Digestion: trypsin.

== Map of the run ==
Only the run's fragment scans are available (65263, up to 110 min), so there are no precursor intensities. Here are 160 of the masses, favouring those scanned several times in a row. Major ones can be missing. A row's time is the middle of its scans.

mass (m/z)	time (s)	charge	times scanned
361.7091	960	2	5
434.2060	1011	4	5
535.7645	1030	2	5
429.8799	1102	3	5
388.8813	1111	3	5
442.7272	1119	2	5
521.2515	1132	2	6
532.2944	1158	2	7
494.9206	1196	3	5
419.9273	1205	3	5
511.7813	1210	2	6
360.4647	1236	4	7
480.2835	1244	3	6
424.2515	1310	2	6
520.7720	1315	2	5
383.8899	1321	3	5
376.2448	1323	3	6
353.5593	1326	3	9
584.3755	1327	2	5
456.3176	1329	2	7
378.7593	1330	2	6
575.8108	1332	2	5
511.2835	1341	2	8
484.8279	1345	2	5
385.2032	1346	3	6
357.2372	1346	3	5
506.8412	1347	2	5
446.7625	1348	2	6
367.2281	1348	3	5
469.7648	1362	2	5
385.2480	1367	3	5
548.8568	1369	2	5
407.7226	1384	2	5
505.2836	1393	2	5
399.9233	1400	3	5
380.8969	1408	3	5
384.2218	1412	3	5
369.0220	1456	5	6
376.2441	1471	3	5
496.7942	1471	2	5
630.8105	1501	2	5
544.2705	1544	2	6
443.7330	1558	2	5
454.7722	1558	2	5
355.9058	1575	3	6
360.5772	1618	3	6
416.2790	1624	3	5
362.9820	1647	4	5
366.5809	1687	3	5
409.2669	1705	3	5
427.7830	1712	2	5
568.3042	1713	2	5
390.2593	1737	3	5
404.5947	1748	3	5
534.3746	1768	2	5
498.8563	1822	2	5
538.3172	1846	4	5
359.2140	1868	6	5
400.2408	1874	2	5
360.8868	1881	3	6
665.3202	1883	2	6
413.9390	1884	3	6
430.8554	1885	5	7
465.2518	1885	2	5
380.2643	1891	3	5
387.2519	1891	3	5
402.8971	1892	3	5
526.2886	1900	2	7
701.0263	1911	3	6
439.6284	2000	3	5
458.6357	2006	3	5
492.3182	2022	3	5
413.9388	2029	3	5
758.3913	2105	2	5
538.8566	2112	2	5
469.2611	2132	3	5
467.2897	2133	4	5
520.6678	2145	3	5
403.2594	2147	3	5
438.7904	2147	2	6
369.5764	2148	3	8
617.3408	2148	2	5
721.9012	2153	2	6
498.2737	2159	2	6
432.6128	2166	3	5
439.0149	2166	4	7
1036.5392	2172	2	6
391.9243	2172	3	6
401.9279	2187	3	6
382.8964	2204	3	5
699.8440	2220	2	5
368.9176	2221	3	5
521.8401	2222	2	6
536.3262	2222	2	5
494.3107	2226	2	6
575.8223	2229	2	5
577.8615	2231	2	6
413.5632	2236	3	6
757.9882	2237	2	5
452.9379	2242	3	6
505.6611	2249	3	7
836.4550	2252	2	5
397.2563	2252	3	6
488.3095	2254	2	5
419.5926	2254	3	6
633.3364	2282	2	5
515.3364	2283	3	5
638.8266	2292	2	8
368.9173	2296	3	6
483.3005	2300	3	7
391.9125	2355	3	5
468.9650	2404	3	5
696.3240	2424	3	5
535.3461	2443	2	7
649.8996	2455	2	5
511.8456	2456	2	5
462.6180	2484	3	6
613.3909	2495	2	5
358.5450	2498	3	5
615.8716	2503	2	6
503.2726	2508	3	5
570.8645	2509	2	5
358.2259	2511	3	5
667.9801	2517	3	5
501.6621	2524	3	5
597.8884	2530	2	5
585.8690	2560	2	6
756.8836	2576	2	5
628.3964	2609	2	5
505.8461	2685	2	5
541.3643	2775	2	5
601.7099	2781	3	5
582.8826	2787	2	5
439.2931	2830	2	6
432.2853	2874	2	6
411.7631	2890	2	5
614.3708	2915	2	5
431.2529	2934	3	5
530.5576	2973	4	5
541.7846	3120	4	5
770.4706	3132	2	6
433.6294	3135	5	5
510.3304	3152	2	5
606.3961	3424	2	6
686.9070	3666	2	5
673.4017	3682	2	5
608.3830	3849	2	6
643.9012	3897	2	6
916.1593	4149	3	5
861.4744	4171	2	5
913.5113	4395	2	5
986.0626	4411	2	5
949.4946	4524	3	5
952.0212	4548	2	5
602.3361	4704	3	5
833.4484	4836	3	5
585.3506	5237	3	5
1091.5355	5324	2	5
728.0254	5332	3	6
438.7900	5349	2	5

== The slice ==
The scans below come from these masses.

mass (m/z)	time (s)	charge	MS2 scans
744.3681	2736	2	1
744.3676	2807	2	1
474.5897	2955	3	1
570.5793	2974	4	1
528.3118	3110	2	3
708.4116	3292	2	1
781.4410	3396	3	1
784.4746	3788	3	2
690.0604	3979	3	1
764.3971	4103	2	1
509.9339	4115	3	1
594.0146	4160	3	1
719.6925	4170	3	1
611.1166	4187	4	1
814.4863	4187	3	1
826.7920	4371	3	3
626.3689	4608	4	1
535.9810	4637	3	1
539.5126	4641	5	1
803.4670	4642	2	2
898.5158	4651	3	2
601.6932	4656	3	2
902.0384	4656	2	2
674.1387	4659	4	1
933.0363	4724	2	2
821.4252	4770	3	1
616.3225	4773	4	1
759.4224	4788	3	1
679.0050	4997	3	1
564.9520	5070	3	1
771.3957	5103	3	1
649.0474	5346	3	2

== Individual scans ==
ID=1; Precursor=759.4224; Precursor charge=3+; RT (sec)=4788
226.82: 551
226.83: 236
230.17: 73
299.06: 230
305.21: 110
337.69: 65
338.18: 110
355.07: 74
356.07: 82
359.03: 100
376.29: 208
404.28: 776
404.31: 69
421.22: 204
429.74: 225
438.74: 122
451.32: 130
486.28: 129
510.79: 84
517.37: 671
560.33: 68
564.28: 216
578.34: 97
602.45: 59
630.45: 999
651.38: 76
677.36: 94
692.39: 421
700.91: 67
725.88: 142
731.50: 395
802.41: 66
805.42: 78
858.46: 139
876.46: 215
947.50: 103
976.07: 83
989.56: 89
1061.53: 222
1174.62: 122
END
Interpreted peaks: 338.18 = y2 +YR, 564.28 = y4 +PE, 677.36 = y5 +I, 805.42 = y6 +Q, 947.50 = y8 +AA, 1061.53 = y9 +N, 1174.62 = y10 +L, 700.91 = y12^2 +LI, 578.34 = b3 +(tmtpro)-ATT, 692.39 = b4 +N, 876.46 = b6 +PS, 989.56 = b7 +L, 560.33 = b3-H2O, 858.46 = b6-H2O, 305.21 = whole tag
Best hit: (tmtpro)-ATTNPSLILNAAQIPEYR, 99%

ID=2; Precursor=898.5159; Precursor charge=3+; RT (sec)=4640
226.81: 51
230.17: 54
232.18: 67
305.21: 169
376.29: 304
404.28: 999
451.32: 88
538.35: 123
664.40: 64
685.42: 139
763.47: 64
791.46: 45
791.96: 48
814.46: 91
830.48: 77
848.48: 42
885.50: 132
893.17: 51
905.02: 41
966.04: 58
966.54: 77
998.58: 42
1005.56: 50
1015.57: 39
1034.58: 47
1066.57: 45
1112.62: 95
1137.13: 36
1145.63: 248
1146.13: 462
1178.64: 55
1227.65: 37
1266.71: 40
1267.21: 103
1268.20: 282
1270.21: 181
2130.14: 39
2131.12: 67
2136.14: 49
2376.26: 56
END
Interpreted peaks: 451.32 = y1 +K(tmtpro), 538.35 = y2 +S, 685.42 = y3 +F, 814.46 = y4 +E, 885.50 = y5 +A, 998.58 = y6 +L, 1112.62 = y7 +N, 1227.65 = y8 +D, 830.48 = y9^2 +K(tmtpro), 966.04 = y12^2 +GVD, 1015.57 = y13^2 +V, 1145.63 = y15^2 +PY, 404.28 = b1 +(tmtpro)-V, 664.40 = b3 +PY, 763.47 = b4 +V, 1034.58 = b7 +GVD, 791.46 = b9^2 +K(tmtpro)D, 848.48 = b10^2 +N, 905.02 = b11^2 +L, 1137.13 = y15-NH3^2, 376.29 = a1, 305.21 = whole tag, 791.96 = b9^2 M+1, 966.54 = y12^2 M+1, 1146.13 = y15^2 M+1
Best hit: (tmtpro)-VPYVGVDK(tmtpro)DNLAEFSK(tmtpro), 99%

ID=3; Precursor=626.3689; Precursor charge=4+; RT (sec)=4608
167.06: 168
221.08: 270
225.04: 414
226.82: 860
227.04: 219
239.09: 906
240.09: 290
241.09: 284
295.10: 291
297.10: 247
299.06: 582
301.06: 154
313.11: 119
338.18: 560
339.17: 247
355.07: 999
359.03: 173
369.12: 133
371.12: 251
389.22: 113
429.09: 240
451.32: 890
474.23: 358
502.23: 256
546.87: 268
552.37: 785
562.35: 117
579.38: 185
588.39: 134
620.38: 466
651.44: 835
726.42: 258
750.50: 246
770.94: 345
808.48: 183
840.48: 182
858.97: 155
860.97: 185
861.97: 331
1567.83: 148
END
Interpreted peaks: 451.32 = y1 +K(tmtpro), 579.38 = y2 +Q, 546.87 = b4^2, 620.38 = b5^2 +M(ox), 726.42 = b7^2 +PD, 840.48 = b9^2 +VE, 562.35 = y2-NH3
Best hit: (tmtpro)-LK(tmtpro)ELM(ox)PDVELMQK(tmtpro), 99%

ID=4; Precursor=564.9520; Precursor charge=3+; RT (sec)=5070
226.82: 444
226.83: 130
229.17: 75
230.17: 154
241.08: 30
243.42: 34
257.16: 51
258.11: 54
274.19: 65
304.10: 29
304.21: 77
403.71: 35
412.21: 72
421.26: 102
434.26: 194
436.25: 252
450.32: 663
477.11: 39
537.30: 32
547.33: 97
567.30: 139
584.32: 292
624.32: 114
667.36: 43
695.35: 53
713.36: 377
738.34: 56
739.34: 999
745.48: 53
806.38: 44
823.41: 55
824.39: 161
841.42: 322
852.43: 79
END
Interpreted peaks: 274.19 = y2 +VR, 421.26 = y3 +F, 584.32 = y4 +Y, 713.36 = y5 +E, 841.42 = y6 +Q, 436.25 = b1 +(tmtpro)-M, 567.30 = b2 +M, 624.32 = b3 +G, 739.34 = b4 +D, 852.43 = b5 +I, 257.16 = y2-NH3, 695.35 = y5-H2O, 823.41 = y6-H2O, 824.39 = y6-NH3, 412.21 = y6-H2O^2, 258.11 = int(QE), 304.10 = int(MGD)
Best hit: (tmtpro)-MMGDIQEYFVR, 99%

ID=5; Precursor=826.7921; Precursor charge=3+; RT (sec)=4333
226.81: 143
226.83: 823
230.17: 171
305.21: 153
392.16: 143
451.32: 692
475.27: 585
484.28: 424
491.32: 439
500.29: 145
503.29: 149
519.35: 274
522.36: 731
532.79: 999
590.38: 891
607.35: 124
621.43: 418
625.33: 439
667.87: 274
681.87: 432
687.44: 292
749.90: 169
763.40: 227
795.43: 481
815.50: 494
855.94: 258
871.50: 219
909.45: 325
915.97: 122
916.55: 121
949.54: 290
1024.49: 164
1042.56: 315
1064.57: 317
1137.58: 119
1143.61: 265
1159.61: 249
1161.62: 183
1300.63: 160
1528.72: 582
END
Interpreted peaks: 451.32 = y1 +K(tmtpro), 522.36 = y2 +A, 621.43 = y3 +V, 949.54 = b5, 475.27 = b5^2, 1064.57 = b6 +N(deam), 532.79 = b6^2, 625.33 = b8^2 +GQ, 681.87 = b9^2 +L, 763.40 = b10^2 +Y, 855.94 = b12^2 +QG, 607.35 = b2-NH3, 305.21 = whole tag
Best hit: (tmtpro)-RYPLDN(deam)GQLYQGFVAK(tmtpro), 99%

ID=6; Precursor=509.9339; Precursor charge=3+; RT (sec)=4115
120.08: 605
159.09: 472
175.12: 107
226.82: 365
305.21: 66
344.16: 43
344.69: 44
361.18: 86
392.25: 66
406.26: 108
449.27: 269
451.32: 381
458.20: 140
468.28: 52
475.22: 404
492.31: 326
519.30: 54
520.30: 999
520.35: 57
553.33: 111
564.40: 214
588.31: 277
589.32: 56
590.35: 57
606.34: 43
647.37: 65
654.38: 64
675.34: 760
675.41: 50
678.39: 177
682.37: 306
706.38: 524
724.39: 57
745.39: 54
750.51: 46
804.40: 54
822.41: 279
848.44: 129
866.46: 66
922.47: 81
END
Interpreted peaks: 175.12 = y1 +R, 361.18 = y3 +GE, 475.22 = y4 +N, 588.31 = y5 +I, 675.34 = y6 +S, 822.41 = y7 +F, 392.25 = b1 +(tmtpro)-S, 449.27 = b2 +G, 520.30 = b3 +A, 706.38 = b4 +W, 344.16 = y3-NH3, 458.20 = y4-NH3, 804.40 = y7-H2O, 922.47 = b6-H2O, 492.31 = a3, 678.39 = a4, 120.08 = F immonium, 159.09 = W immonium, 305.21 = whole tag
Best hit: (tmtpro)-SGAWFSINGER, 99%

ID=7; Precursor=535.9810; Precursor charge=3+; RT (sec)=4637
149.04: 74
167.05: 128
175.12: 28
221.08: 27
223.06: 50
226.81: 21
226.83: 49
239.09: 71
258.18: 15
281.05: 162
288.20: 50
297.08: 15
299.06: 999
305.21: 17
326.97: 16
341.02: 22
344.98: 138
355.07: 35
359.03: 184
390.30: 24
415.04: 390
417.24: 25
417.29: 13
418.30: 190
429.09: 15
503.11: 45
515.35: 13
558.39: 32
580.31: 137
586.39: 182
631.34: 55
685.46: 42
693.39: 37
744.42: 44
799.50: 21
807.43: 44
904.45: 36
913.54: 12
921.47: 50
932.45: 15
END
Interpreted peaks: 175.12 = y1 +R, 288.20 = y2 +L, 417.24 = y3 +E, 580.31 = y4 +Y, 693.39 = y5 +I, 807.43 = y6 +N, 921.47 = y7 +N, 418.30 = b1 +(tmtpro)-L, 515.35 = b2 +P, 586.39 = b3 +A, 685.46 = b4 +V, 799.50 = b5 +N, 913.54 = b6 +N, 904.45 = y7-NH3, 390.30 = a1, 558.39 = a3, 305.21 = whole tag
Best hit: (tmtpro)-LPAVNNIYELR, 99%

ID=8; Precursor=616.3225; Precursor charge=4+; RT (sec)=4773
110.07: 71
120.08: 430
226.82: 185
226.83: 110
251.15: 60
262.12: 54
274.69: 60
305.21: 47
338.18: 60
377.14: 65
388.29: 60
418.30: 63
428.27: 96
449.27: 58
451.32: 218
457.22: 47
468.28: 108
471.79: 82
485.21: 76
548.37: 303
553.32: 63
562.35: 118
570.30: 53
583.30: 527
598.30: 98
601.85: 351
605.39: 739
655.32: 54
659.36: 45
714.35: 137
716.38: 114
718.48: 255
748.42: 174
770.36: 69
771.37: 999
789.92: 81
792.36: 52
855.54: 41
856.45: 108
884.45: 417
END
Interpreted peaks: 451.32 = y1 +K(tmtpro), 548.37 = y2 +P, 274.69 = y2^2, 605.39 = y3 +G, 718.48 = y4 +L, 855.54 = y5 +H, 428.27 = y5^2, 471.79 = y6^2 +S, 553.32 = y7^2 +Y, 601.85 = y8^2 +P, 659.36 = y9^2 +D, 716.38 = y10^2 +N, 789.92 = y11^2 +F, 468.28 = b1 +(tmtpro)-Y, 583.30 = b2 +D, 714.35 = b3 +M, 771.37 = b4 +G, 884.45 = b5 +L, 856.45 = a5, 251.15 = int(HL), 262.12 = int(FN), 338.18 = int(SHL), 377.14 = int(FND), 485.21 = int(PYSH), 598.30 = int(PYSHL), 655.32 = int(PYSHLG), 110.07 = H immonium, 120.08 = F immonium, 305.21 = whole tag
Best hit: (tmtpro)-YDMGLFNDPYSHLGPK(tmtpro), 99%

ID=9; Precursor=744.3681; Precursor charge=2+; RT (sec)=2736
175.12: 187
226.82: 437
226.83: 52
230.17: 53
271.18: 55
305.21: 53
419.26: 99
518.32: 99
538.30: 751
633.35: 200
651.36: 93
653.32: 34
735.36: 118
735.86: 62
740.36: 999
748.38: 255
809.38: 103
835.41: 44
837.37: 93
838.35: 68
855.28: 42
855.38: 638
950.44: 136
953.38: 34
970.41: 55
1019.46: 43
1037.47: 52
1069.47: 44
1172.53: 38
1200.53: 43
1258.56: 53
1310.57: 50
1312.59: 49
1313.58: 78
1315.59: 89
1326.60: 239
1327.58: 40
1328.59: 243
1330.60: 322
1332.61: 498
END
Interpreted peaks: 175.12 = y1 +R, 538.30 = y4 +SYL, 653.32 = y5 +D, 740.36 = y6 +S, 855.38 = y7 +N(deam), 970.41 = y8 +D, 1069.47 = y9 +V, 419.26 = b1 +(tmtpro)-N, 518.32 = b2 +V, 633.35 = b3 +D, 748.38 = b4 +N(deam), 835.41 = b5 +S, 950.44 = b6 +D, 1037.47 = b7 +S, 1200.53 = b8 +Y, 271.18 = y2-NH3, 837.37 = y7-H2O, 838.35 = y7-NH3, 953.38 = y8-NH3, 1019.46 = b7-H2O, 1172.53 = a8, 735.36 = precursor-H2O^2, 735.86 = precursor-NH3^2, 305.21 = whole tag
Best hit: (tmtpro)-NVDN(deam)SDSYLR, 99%

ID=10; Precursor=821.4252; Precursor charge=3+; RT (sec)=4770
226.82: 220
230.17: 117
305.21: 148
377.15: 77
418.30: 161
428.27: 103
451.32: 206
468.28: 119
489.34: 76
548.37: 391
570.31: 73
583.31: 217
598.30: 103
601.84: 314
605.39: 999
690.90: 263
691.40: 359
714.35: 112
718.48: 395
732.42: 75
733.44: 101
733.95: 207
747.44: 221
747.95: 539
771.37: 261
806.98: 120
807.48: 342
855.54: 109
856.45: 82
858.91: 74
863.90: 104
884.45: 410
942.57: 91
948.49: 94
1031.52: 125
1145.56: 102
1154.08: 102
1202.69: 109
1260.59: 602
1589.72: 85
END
The same neutral mass as scan 8, in a different charge state and at about the same time. Recurring here: that scan's b5, y1, y2, y3, y4, y5, y5^2 and y8^2.
Interpreted peaks: 451.32 = y1 +K(tmtpro), 548.37 = y2 +P, 605.39 = y3 +G, 718.48 = y4 +L, 855.54 = y5 +H, 428.27 = y5^2, 942.57 = y6 +S, 1202.69 = y8 +PY, 601.84 = y8^2, 468.28 = b1 +(tmtpro)-Y, 583.31 = b2 +D, 714.35 = b3 +M, 771.37 = b4 +G, 884.45 = b5 +L, 1031.52 = b6 +F, 1145.56 = b7 +N, 1260.59 = b8 +D, 1589.72 = b11-H2O, 863.90 = b12-H2O^2, 856.45 = a5, 377.15 = int(FND), 598.30 = int(PYSHL), 305.21 = whole tag
Best hit: (tmtpro)-YDMGLFNDPYSHLGPK(tmtpro), 99%

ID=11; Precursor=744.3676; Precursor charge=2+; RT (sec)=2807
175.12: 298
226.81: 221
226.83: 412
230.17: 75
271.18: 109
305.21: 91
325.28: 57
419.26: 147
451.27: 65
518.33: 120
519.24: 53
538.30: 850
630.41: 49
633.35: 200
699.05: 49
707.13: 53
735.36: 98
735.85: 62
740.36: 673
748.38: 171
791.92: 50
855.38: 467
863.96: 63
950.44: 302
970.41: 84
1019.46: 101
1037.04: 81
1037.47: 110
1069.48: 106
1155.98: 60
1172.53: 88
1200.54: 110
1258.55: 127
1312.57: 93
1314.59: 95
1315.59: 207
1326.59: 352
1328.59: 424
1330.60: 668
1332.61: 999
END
Same precursor as scan 9. Recurring here: that scan's b6, b7, y1, y4, y6, y7, y8 and y9.
Interpreted peaks: 175.12 = y1 +R, 451.27 = y3 +YL, 538.30 = y4 +S, 740.36 = y6 +SD, 855.38 = y7 +N(deam), 970.41 = y8 +D, 1069.48 = y9 +V, 419.26 = b1 +(tmtpro)-N, 518.33 = b2 +V, 633.35 = b3 +D, 748.38 = b4 +N(deam), 950.44 = b6 +SD, 1037.47 = b7 +S, 271.18 = y2-NH3, 1019.46 = b7-H2O, 735.36 = precursor-H2O^2, 735.85 = precursor-NH3^2, 305.21 = whole tag
Best hit: (tmtpro)-NVDN(deam)SDSYLR, 99%

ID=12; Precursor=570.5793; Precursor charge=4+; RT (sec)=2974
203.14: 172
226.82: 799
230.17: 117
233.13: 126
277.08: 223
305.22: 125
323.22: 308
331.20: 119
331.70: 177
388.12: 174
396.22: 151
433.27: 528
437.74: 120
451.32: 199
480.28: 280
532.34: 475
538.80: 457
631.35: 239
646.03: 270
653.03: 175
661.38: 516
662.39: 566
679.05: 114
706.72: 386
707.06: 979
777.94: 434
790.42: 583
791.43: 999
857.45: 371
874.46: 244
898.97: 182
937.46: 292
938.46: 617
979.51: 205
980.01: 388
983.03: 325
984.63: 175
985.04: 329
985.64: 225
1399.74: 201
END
Interpreted peaks: no ion series assigned
Best hit: none found

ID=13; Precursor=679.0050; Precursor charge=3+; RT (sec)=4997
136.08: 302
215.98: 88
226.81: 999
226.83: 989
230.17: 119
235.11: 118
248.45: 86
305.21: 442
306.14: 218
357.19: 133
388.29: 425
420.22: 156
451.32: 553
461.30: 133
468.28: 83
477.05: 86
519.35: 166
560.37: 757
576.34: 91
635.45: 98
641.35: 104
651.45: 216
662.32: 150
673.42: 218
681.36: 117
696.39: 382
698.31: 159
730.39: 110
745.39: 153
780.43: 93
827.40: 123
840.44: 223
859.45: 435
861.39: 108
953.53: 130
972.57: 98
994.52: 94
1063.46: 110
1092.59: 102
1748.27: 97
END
Interpreted peaks: 420.22 = y4, 698.31 = y6 +YD, 1063.46 = y9 +TTY, 468.28 = b1 +(tmtpro)-Y, 696.39 = b3 +LD, 859.45 = b4 +Y, 136.08 = Y immonium, 305.21 = whole tag
Best hit: (tmtpro)-YLDYITTYYDTSGR, 99%

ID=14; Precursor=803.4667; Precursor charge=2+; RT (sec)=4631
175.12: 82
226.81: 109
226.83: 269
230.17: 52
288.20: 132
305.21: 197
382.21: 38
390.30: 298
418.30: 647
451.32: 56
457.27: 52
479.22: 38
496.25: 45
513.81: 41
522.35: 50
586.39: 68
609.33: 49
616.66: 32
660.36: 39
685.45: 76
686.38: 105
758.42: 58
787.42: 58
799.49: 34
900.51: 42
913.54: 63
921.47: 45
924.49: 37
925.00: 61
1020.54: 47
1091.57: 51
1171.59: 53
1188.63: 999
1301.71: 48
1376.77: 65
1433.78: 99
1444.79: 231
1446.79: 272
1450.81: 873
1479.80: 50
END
Same neutral mass as scan 7, in a different charge state and at about the same time. Shared peaks include scan 7's b1, b3, b4, b5, b6, y1, y2 and y7.
Interpreted peaks: 175.12 = y1 +R, 288.20 = y2 +L, 921.47 = y7, 1020.54 = y8 +V, 1091.57 = y9 +A, 1188.63 = y10 +P, 418.30 = b1 +(tmtpro)-L, 586.39 = b3 +PA, 685.45 = b4 +V, 799.49 = b5 +N, 913.54 = b6 +N, 1171.59 = y10-NH3, 1301.71 = b9-NH3, 390.30 = a1, 382.21 = int(PAVN), 496.25 = int(PAVNN), 305.21 = whole tag
Best hit: (tmtpro)-LPAVNNIYELR, 99%

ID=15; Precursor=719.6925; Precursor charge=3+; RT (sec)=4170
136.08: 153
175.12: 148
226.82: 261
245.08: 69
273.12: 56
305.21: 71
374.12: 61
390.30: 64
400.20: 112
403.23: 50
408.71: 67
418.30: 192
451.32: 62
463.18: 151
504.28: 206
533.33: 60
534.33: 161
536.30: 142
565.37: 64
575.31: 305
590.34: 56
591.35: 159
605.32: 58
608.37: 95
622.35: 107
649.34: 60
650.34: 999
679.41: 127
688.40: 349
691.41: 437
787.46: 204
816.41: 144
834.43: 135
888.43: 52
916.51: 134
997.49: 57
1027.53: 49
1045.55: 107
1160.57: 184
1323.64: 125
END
Interpreted peaks: 175.12 = y1 +R, 403.23 = y3 +ID, 504.28 = y4 +T, 575.31 = y5 +A, 688.40 = y6 +L, 787.46 = y7 +V, 916.51 = y8 +E, 1045.55 = y9 +E, 1160.57 = y10 +D, 1323.64 = y11 +Y, 536.30 = b3 +(tmtpro)-SSG, 650.34 = b4 +N, 834.43 = b6 +PS, 997.49 = b7 +Y, 273.12 = y2-NH3, 1027.53 = y9-H2O, 816.41 = b6-H2O, 622.35 = a4, 245.08 = int(DE), 374.12 = int(DEE), 463.18 = int(PSYD), 136.08 = Y immonium, 305.21 = whole tag
Best hit: (tmtpro)-SSGNPSYDEEVLATIDR, 99%

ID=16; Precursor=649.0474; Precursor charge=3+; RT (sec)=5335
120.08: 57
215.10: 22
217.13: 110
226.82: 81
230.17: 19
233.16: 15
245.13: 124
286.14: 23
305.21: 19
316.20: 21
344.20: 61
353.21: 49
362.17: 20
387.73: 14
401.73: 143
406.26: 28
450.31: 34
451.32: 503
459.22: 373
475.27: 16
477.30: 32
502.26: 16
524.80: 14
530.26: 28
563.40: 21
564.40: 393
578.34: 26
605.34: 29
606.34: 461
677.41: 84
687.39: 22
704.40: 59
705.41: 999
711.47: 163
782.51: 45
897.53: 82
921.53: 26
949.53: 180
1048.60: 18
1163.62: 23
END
Interpreted peaks: 451.32 = y1 +K(tmtpro), 564.40 = y2 +I, 711.47 = y3 +F, 782.51 = y4 +A, 897.53 = y5 +D, 406.26 = b1 +(tmtpro)-T, 477.30 = b2 +A, 606.34 = b3 +E, 705.41 = b4 +V, 949.53 = b6 +PF, 1048.60 = b7 +V, 1163.62 = b8 +D, 687.39 = b4-H2O, 578.34 = a3, 677.41 = a4, 921.53 = a6, 215.10 = int(VD), 217.13 = int(PF-CO), 245.13 = int(PF), 286.14 = int(VDA), 344.20 = int(VPF), 362.17 = int(FVD), 459.22 = int(PFVD), 530.26 = int(PFVDA), 120.08 = F immonium, 305.21 = whole tag
Best hit: (tmtpro)-TAEVPFVDAFIK(tmtpro), 99%

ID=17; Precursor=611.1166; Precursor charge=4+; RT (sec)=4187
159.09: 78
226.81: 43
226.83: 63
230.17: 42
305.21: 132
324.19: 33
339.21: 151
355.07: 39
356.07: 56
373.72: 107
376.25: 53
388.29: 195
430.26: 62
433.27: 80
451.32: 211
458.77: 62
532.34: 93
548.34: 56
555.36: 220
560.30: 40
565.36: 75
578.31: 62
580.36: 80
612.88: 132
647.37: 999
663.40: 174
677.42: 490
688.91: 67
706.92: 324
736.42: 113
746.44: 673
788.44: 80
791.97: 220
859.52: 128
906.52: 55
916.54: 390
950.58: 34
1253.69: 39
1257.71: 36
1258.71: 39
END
Interpreted peaks: 451.32 = y1 +K(tmtpro), 580.36 = y2 +E, 677.42 = y3 +P, 339.21 = y3^2, 555.36 = y4^2 +K(tmtpro), 612.88 = y5^2 +D, 663.40 = y6^2 +T, 706.92 = y7^2 +S, 791.97 = y9^2 +GI, 376.25 = b1 +(tmtpro)-A, 433.27 = b2 +G, 532.34 = b3 +V, 647.37 = b4 +D, 746.44 = b5 +V, 859.52 = b6 +L, 916.54 = b7 +G, 548.34 = int(DK(tmtpro)), 736.42 = int(STDK(tmtpro)), 305.21 = whole tag
Best hit: (tmtpro)-AGVDVLGISTDK(tmtpro)PEK(tmtpro), 99%

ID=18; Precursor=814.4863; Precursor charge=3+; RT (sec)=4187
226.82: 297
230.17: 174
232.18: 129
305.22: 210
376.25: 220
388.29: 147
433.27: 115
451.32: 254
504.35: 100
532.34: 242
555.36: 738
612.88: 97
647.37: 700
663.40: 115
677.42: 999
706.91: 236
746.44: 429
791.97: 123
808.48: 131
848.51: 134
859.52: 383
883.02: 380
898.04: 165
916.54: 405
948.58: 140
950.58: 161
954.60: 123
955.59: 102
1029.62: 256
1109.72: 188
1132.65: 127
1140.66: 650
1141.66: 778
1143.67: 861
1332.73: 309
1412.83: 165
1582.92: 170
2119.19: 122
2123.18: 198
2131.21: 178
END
The same neutral mass as scan 17, at another charge and at about the same time. Shared peaks include scan 17's b7, y1, y3, y4^2, y5^2, y6^2, y7^2 and y9^2.
Interpreted peaks: 451.32 = y1 +K(tmtpro), 677.42 = y3 +PE, 1109.72 = y4 +K(tmtpro), 555.36 = y4^2, 612.88 = y5^2 +D, 663.40 = y6^2 +T, 1412.83 = y7 +S, 706.91 = y7^2, 1582.92 = y9 +GI, 791.97 = y9^2, 848.51 = y10^2 +L, 898.04 = y11^2 +V, 376.25 = b1 +(tmtpro)-A, 433.27 = b2 +G, 532.34 = b3 +V, 647.37 = b4 +D, 746.44 = b5 +V, 859.52 = b6 +L, 916.54 = b7 +G, 1029.62 = b8 +I, 1332.73 = b11 +STD, 883.02 = b12^2 +K(tmtpro), 504.35 = a3, 808.48 = precursor-H2O^3, 305.22 = whole tag
Best hit: (tmtpro)-AGVDVLGISTDK(tmtpro)PEK(tmtpro), 99%

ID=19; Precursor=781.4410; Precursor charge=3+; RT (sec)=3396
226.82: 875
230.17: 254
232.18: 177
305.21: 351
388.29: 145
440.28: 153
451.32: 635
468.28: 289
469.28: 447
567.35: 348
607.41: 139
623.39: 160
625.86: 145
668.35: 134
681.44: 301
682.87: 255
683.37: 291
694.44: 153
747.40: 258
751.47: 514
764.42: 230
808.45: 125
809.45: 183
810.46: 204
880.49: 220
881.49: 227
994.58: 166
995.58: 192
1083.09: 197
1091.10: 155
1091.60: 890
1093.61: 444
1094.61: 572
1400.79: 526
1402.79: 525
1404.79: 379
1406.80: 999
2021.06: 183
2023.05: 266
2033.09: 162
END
Interpreted peaks: 451.32 = y1 +K(tmtpro), 607.41 = y3 +GV, 694.44 = y4 +S, 751.47 = y5 +G, 1093.61 = y8 +DQV, 682.87 = b6^2, 305.21 = whole tag, 683.37 = b6^2 M+1, 1094.61 = y8 M+1
Best hit: (tmtpro)-SFYK(tmtpro)DDQVGSGVK(tmtpro), 99%

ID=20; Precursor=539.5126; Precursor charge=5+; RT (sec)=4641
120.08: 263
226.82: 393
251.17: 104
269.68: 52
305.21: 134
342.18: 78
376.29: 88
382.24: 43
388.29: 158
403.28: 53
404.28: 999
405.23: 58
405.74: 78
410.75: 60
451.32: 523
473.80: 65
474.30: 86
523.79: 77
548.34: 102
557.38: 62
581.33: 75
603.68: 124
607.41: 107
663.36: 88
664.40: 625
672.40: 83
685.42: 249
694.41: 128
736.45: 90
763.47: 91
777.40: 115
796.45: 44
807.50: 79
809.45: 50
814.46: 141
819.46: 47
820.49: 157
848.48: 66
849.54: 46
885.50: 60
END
Same neutral mass as scan 2, at another charge and at about the same time. Shared peaks include scan 2's b1, b3, b4, b10^2, y1, y3, y4 and y5.
Interpreted peaks: 451.32 = y1 +K(tmtpro), 269.68 = y2^2 +S, 685.42 = y3 +F, 814.46 = y4 +E, 885.50 = y5 +A, 404.28 = b1 +(tmtpro)-V, 664.40 = b3 +PY, 763.47 = b4 +V, 820.49 = b5 +G, 848.48 = b10^2, 796.45 = y4-H2O, 376.29 = a1, 548.34 = int(DK(tmtpro)), 663.36 = int(DK(tmtpro)D), 777.40 = int(DK(tmtpro)DN), 120.08 = F immonium, 305.21 = whole tag
Best hit: (tmtpro)-VPYVGVDK(tmtpro)DNLAEFSK(tmtpro), 99%

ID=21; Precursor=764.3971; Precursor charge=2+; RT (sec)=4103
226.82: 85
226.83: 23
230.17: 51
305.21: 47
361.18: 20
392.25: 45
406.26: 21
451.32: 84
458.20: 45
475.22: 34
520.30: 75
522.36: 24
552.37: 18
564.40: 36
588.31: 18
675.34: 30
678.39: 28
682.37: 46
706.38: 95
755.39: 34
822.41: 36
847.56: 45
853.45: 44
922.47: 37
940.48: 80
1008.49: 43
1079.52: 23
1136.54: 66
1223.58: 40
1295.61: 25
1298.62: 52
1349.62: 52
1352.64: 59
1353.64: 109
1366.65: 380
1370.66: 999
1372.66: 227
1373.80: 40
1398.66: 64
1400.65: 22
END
The same neutral mass as scan 6, in a different charge state and at about the same time. Shared peaks include that scan's b1, b3, b4, y3, y4, y5, y6 and y7.
Interpreted peaks: 361.18 = y3 +GER, 475.22 = y4 +N, 588.31 = y5 +I, 675.34 = y6 +S, 822.41 = y7 +F, 1008.49 = y8 +W, 1079.52 = y9 +A, 1136.54 = y10 +G, 392.25 = b1 +(tmtpro)-S, 520.30 = b3 +GA, 706.38 = b4 +W, 853.45 = b5 +F, 940.48 = b6 +S, 458.20 = y4-NH3, 922.47 = b6-H2O, 678.39 = a4, 755.39 = precursor-H2O^2, 305.21 = whole tag
Best hit: (tmtpro)-SGAWFSINGER, 99%

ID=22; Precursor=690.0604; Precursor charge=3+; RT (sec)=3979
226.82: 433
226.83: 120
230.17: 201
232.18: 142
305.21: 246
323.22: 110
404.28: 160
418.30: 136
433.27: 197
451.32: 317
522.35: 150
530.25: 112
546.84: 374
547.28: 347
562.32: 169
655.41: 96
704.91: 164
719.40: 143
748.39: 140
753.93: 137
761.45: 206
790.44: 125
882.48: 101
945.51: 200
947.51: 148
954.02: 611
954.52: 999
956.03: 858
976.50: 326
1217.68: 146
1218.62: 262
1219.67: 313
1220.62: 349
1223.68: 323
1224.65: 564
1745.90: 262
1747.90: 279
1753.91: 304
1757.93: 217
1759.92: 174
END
Interpreted peaks: 547.28 = y5, 546.84 = y7^2 +K(tmtpro)L, 753.93 = y10^2 +WID, 433.27 = b1 +(tmtpro)-Q, 562.32 = b2 +E, 748.39 = b3 +W, 976.50 = b5 +ID, 704.91 = b6^2 +K(tmtpro), 761.45 = b7^2 +L, 530.25 = y5-NH3, 305.21 = whole tag
Best hit: (tmtpro)-QEWIDK(tmtpro)LPTSSR, 99%

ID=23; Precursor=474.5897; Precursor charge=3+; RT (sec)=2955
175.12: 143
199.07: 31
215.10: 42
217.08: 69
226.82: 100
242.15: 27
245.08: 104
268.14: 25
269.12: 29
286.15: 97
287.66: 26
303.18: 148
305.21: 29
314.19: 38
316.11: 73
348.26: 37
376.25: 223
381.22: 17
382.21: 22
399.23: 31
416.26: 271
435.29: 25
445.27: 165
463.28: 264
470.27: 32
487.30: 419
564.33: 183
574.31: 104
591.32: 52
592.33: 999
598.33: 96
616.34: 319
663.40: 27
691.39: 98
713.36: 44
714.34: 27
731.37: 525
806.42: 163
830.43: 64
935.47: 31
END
Interpreted peaks: 175.12 = y1 +R, 303.18 = y2 +Q, 416.26 = y3 +L, 487.30 = y4 +A, 616.34 = y5 +E, 731.37 = y6 +D, 830.43 = y7 +V, 376.25 = b1 +(tmtpro)-A, 463.28 = b2 +S, 592.33 = b3 +E, 691.39 = b4 +V, 806.42 = b5 +D, 935.47 = b6 +E, 286.15 = y2-NH3, 399.23 = y3-NH3, 470.27 = y4-NH3, 598.33 = y5-H2O, 713.36 = y6-H2O, 714.34 = y6-NH3, 445.27 = b2-H2O, 574.31 = b3-H2O, 348.26 = a1, 435.29 = a2, 564.33 = a3, 663.40 = a4, 199.07 = int(SE-H2O), 215.10 = int(VD), 217.08 = int(SE), 242.15 = int(LQ), 245.08 = int(DE), 316.11 = int(DEA), 305.21 = whole tag
Best hit: (tmtpro)-ASEVDEALQR, 99%

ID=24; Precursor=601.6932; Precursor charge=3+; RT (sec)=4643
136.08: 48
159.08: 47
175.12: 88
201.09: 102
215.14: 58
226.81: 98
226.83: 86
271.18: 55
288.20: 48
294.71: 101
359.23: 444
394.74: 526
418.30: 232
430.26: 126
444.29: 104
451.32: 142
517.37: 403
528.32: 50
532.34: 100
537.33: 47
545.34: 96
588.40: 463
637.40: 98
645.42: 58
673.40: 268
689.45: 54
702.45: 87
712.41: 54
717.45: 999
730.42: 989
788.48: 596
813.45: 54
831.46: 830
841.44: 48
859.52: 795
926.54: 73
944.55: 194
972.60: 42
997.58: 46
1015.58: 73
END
Interpreted peaks: 175.12 = y1 +R, 288.20 = y2 +I, 444.29 = y4 +GV, 545.34 = y5 +T, 673.40 = y7 +AG, 730.42 = y8 +G, 831.46 = y9 +T, 944.55 = y10 +L, 1015.58 = y11 +A, 418.30 = b1 +(tmtpro)-L, 517.37 = b2 +V, 588.40 = b3 +A, 717.45 = b4 +E, 788.48 = b5 +A, 859.52 = b6 +A, 972.60 = b7 +L, 271.18 = y2-NH3, 712.41 = y8-H2O, 813.45 = y9-H2O, 926.54 = y10-H2O, 997.58 = y11-H2O, 689.45 = a4, 159.08 = int(TG), 201.09 = int(AE), 215.14 = int(LT)
Best hit: (tmtpro)-LVAEAALTGAGTGVIR, 99%

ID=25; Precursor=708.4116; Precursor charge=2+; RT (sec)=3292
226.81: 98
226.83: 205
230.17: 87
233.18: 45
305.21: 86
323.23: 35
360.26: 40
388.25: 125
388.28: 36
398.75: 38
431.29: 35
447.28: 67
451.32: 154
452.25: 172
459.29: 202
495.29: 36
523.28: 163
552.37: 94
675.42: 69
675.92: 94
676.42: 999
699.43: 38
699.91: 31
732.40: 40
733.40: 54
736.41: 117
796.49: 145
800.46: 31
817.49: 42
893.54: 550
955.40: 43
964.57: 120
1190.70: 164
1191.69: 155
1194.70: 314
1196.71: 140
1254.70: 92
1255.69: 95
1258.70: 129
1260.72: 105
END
Interpreted peaks: 451.32 = y1 +K(tmtpro), 552.37 = y2 +T, 699.43 = y3 +F, 796.49 = y4 +P, 398.75 = y4^2, 893.54 = y5 +P, 447.28 = y5^2, 964.57 = y6 +A, 452.25 = b1 +(tmtpro)-M(ox), 523.28 = b2 +A, 459.29 = b2-CH4SO, 800.46 = b5-CH4SO, 495.29 = a2, 676.42 = precursor-CH4SO^2, 305.21 = whole tag
Best hit: (tmtpro)-M(ox)APPFTK(tmtpro), 99%

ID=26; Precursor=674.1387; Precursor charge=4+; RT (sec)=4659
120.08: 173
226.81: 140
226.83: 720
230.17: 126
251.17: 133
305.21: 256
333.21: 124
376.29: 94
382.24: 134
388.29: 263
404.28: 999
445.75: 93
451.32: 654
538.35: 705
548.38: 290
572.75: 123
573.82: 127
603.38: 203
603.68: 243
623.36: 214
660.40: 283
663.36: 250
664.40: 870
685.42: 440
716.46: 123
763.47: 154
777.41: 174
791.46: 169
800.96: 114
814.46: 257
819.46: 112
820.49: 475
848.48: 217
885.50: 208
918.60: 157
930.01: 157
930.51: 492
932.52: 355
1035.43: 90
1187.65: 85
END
The same neutral mass as scan 2, in a different charge state and at about the same time. Recurring here: that scan's b4, b9^2, b10^2, y1, y2, y3, y4 and y5.
Interpreted peaks: 451.32 = y1 +K(tmtpro), 538.35 = y2 +S, 685.42 = y3 +F, 814.46 = y4 +E, 885.50 = y5 +A, 404.28 = b1 +(tmtpro)-V, 664.40 = b3 +PY, 763.47 = b4 +V, 820.49 = b5 +G, 791.46 = b9^2, 848.48 = b10^2 +N, 376.29 = a1, 663.36 = int(DK(tmtpro)D), 777.41 = int(DK(tmtpro)DN), 120.08 = F immonium, 305.21 = whole tag
Best hit: (tmtpro)-VPYVGVDK(tmtpro)DNLAEFSK(tmtpro), 99%

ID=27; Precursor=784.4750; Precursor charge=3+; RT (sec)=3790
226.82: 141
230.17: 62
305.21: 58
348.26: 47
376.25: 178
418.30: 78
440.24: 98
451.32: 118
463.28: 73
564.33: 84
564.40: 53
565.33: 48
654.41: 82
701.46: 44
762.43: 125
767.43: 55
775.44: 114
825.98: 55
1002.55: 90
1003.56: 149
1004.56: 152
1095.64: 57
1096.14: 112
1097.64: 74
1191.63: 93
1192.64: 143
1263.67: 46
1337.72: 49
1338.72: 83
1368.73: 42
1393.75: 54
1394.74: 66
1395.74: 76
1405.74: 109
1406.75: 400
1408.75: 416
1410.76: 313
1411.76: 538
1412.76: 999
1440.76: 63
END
Interpreted peaks: 451.32 = y1 +K(tmtpro), 564.40 = y2 +I, 701.46 = y3 +H, 654.41 = b7^2, 825.98 = b10^2 +IDD, 305.21 = whole tag
Best hit: (tmtpro)-K(tmtpro)LGESIAIDDHIK(tmtpro), 90%

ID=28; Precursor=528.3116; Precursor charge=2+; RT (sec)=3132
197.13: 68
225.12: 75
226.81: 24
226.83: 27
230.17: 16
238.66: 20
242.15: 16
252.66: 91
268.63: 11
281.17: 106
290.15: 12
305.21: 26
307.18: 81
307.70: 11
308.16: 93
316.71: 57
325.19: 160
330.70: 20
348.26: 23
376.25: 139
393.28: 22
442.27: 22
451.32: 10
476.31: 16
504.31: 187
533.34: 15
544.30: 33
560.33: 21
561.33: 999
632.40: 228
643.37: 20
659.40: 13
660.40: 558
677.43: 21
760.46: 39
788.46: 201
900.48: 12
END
Interpreted peaks: no ion series assigned
Best hit: none found

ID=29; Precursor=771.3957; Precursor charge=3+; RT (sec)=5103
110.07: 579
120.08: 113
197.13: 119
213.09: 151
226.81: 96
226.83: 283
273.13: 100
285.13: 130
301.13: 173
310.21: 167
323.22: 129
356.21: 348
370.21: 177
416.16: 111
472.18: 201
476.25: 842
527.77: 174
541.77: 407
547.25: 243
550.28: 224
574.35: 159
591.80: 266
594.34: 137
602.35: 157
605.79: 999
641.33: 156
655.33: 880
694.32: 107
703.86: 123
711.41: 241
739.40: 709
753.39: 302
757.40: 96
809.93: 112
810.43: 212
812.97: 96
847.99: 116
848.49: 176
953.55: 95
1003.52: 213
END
Interpreted peaks: 547.25 = y4, 694.32 = y5 +F, 1003.52 = y8 +PVL, 602.35 = b3 +(tmtpro)-Q(-nh3)SV, 739.40 = b4 +H, 370.21 = b4^2, 476.25 = b6^2 +PD, 541.77 = b7^2 +M, 605.79 = b8^2 +Q, 655.33 = b9^2 +V, 703.86 = b10^2 +P, 753.39 = b11^2 +V, 809.93 = b12^2 +L, 574.35 = a3, 711.41 = a4, 197.13 = int(VP), 213.09 = int(PD), 273.13 = int(HY-CO), 285.13 = int(FH), 301.13 = int(HY), 310.21 = int(PVL), 416.16 = int(HYD), 472.18 = int(PDMQ), 594.34 = int(PVLFH), 757.40 = int(PVLFHY), 110.07 = H immonium, 120.08 = F immonium, 810.43 = b12^2 M+1
Best hit: (tmtpro)-Q(-nh3)SVHPDMQVPVLFHYDI, 70%

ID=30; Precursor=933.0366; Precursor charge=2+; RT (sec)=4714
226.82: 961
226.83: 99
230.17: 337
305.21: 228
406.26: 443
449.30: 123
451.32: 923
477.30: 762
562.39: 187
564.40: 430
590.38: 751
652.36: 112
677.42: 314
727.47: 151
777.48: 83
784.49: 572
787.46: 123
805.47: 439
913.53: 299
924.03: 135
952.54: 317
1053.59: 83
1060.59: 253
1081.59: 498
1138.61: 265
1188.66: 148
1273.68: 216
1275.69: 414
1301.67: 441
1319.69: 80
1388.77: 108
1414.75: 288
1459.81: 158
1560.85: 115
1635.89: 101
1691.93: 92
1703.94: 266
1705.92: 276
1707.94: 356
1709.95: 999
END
Interpreted peaks: 451.32 = y1 +K(tmtpro), 564.40 = y2 +I, 727.47 = y3 +Y, 784.49 = y4 +G, 913.53 = y5 +E, 1060.59 = y6 +F, 1188.66 = y7 +Q, 1275.69 = y8 +S, 1388.77 = y9 +I, 1459.81 = y10 +A, 406.26 = b1 +(tmtpro)-T, 477.30 = b2 +A, 590.38 = b3 +I, 677.42 = b4 +S, 805.47 = b5 +Q, 952.54 = b6 +F, 1081.59 = b7 +E, 1138.61 = b8 +G, 1301.67 = b9 +Y, 1414.75 = b10 +I, 787.46 = b5-H2O, 449.30 = a2, 562.39 = a3, 777.48 = a5, 1053.59 = a7, 1273.68 = a9, 924.03 = precursor-H2O^2, 305.21 = whole tag
Best hit: (tmtpro)-TAISQFEGYIK(tmtpro), 99%

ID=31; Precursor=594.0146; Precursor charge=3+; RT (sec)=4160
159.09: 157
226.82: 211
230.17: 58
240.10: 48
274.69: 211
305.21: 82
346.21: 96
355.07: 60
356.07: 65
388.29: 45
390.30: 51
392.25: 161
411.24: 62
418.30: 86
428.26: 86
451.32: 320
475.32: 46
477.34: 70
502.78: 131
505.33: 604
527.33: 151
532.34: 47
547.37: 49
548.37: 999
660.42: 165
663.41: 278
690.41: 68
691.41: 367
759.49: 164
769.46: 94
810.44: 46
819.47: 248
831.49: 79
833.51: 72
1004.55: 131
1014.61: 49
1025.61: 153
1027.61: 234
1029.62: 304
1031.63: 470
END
Interpreted peaks: 451.32 = y1 +K(tmtpro), 548.37 = y2 +P, 274.69 = y2^2, 663.41 = y3 +D, 833.51 = y5 +GI, 392.25 = b1 +(tmtpro)-S, 505.33 = b2 +L, 691.41 = b3 +W, 819.47 = b4 +Q, 1004.55 = b6 +QG, 477.34 = a2, 159.09 = W immonium, 305.21 = whole tag
Best hit: (tmtpro)-SLWQQGIDPK(tmtpro), 99%
Apparently also in the isolation window: (tmtpro)-ILEVPVGR (2+), giving 428.26 = y4, 527.33 = y5, 660.42 = b3, 759.49 = b4, 769.46 = y7

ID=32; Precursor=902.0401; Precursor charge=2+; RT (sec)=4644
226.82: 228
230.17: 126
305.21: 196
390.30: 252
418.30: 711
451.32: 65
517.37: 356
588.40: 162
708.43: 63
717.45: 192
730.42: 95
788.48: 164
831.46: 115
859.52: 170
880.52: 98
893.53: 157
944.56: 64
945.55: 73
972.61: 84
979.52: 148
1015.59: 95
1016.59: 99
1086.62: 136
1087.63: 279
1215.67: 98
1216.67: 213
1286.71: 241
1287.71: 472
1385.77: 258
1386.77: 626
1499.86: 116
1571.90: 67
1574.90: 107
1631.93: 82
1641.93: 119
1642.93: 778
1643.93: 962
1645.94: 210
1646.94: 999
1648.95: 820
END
The same neutral mass as scan 24, at another charge and at about the same time. Recurring here: that scan's b4, b5, b6, b7, y8, y9, y10 and y11.
Interpreted peaks: 730.42 = y8, 831.46 = y9 +T, 944.56 = y10 +L, 1015.59 = y11 +A, 1086.62 = y12 +A, 1215.67 = y13 +E, 1286.71 = y14 +A, 1385.77 = y15 +V, 418.30 = b1 +(tmtpro)-L, 517.37 = b2 +V, 588.40 = b3 +A, 717.45 = b4 +E, 788.48 = b5 +A, 859.52 = b6 +A, 972.61 = b7 +L, 390.30 = a1, 305.21 = whole tag, 945.55 = y10 M+1, 1016.59 = y11 M+1
Best hit: (tmtpro)-LVAEAALTGAGTGVIR, 99%

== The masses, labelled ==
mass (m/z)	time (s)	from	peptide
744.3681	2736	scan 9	(tmtpro)-NVDN(deam)SDSYLR
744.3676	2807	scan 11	(tmtpro)-NVDN(deam)SDSYLR
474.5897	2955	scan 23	(tmtpro)-ASEVDEALQR
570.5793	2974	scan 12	unknown
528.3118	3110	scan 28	unknown
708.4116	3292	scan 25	(tmtpro)-M(ox)APPFTK(tmtpro)
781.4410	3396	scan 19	(tmtpro)-SFYK(tmtpro)DDQVGSGVK(tmtpro)
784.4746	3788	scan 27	(tmtpro)-K(tmtpro)LGESIAIDDHIK(tmtpro)
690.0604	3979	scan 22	(tmtpro)-QEWIDK(tmtpro)LPTSSR
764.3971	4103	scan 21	(tmtpro)-SGAWFSINGER
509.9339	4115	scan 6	(tmtpro)-SGAWFSINGER
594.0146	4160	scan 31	(tmtpro)-SLWQQGIDPK(tmtpro)
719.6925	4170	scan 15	(tmtpro)-SSGNPSYDEEVLATIDR
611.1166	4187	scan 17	(tmtpro)-AGVDVLGISTDK(tmtpro)PEK(tmtpro)
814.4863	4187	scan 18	(tmtpro)-AGVDVLGISTDK(tmtpro)PEK(tmtpro)
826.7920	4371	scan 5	(tmtpro)-RYPLDN(deam)GQLYQGFVAK(tmtpro)
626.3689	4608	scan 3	(tmtpro)-LK(tmtpro)ELM(ox)PDVELMQK(tmtpro)
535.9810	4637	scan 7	(tmtpro)-LPAVNNIYELR
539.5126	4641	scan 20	(tmtpro)-VPYVGVDK(tmtpro)DNLAEFSK(tmtpro)
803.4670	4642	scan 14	(tmtpro)-LPAVNNIYELR
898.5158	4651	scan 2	(tmtpro)-VPYVGVDK(tmtpro)DNLAEFSK(tmtpro)
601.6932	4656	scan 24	(tmtpro)-LVAEAALTGAGTGVIR
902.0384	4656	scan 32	(tmtpro)-LVAEAALTGAGTGVIR
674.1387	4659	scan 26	(tmtpro)-VPYVGVDK(tmtpro)DNLAEFSK(tmtpro)
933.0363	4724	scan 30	(tmtpro)-TAISQFEGYIK(tmtpro)
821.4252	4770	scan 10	(tmtpro)-YDMGLFNDPYSHLGPK(tmtpro)
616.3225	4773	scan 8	(tmtpro)-YDMGLFNDPYSHLGPK(tmtpro)
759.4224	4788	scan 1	(tmtpro)-ATTNPSLILNAAQIPEYR
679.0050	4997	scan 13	(tmtpro)-YLDYITTYYDTSGR
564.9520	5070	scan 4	(tmtpro)-MMGDIQEYFVR
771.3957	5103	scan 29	(tmtpro)-Q(-nh3)SVHPDMQVPVLFHYDI (uncertain)
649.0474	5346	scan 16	(tmtpro)-TAEVPFVDAFIK(tmtpro)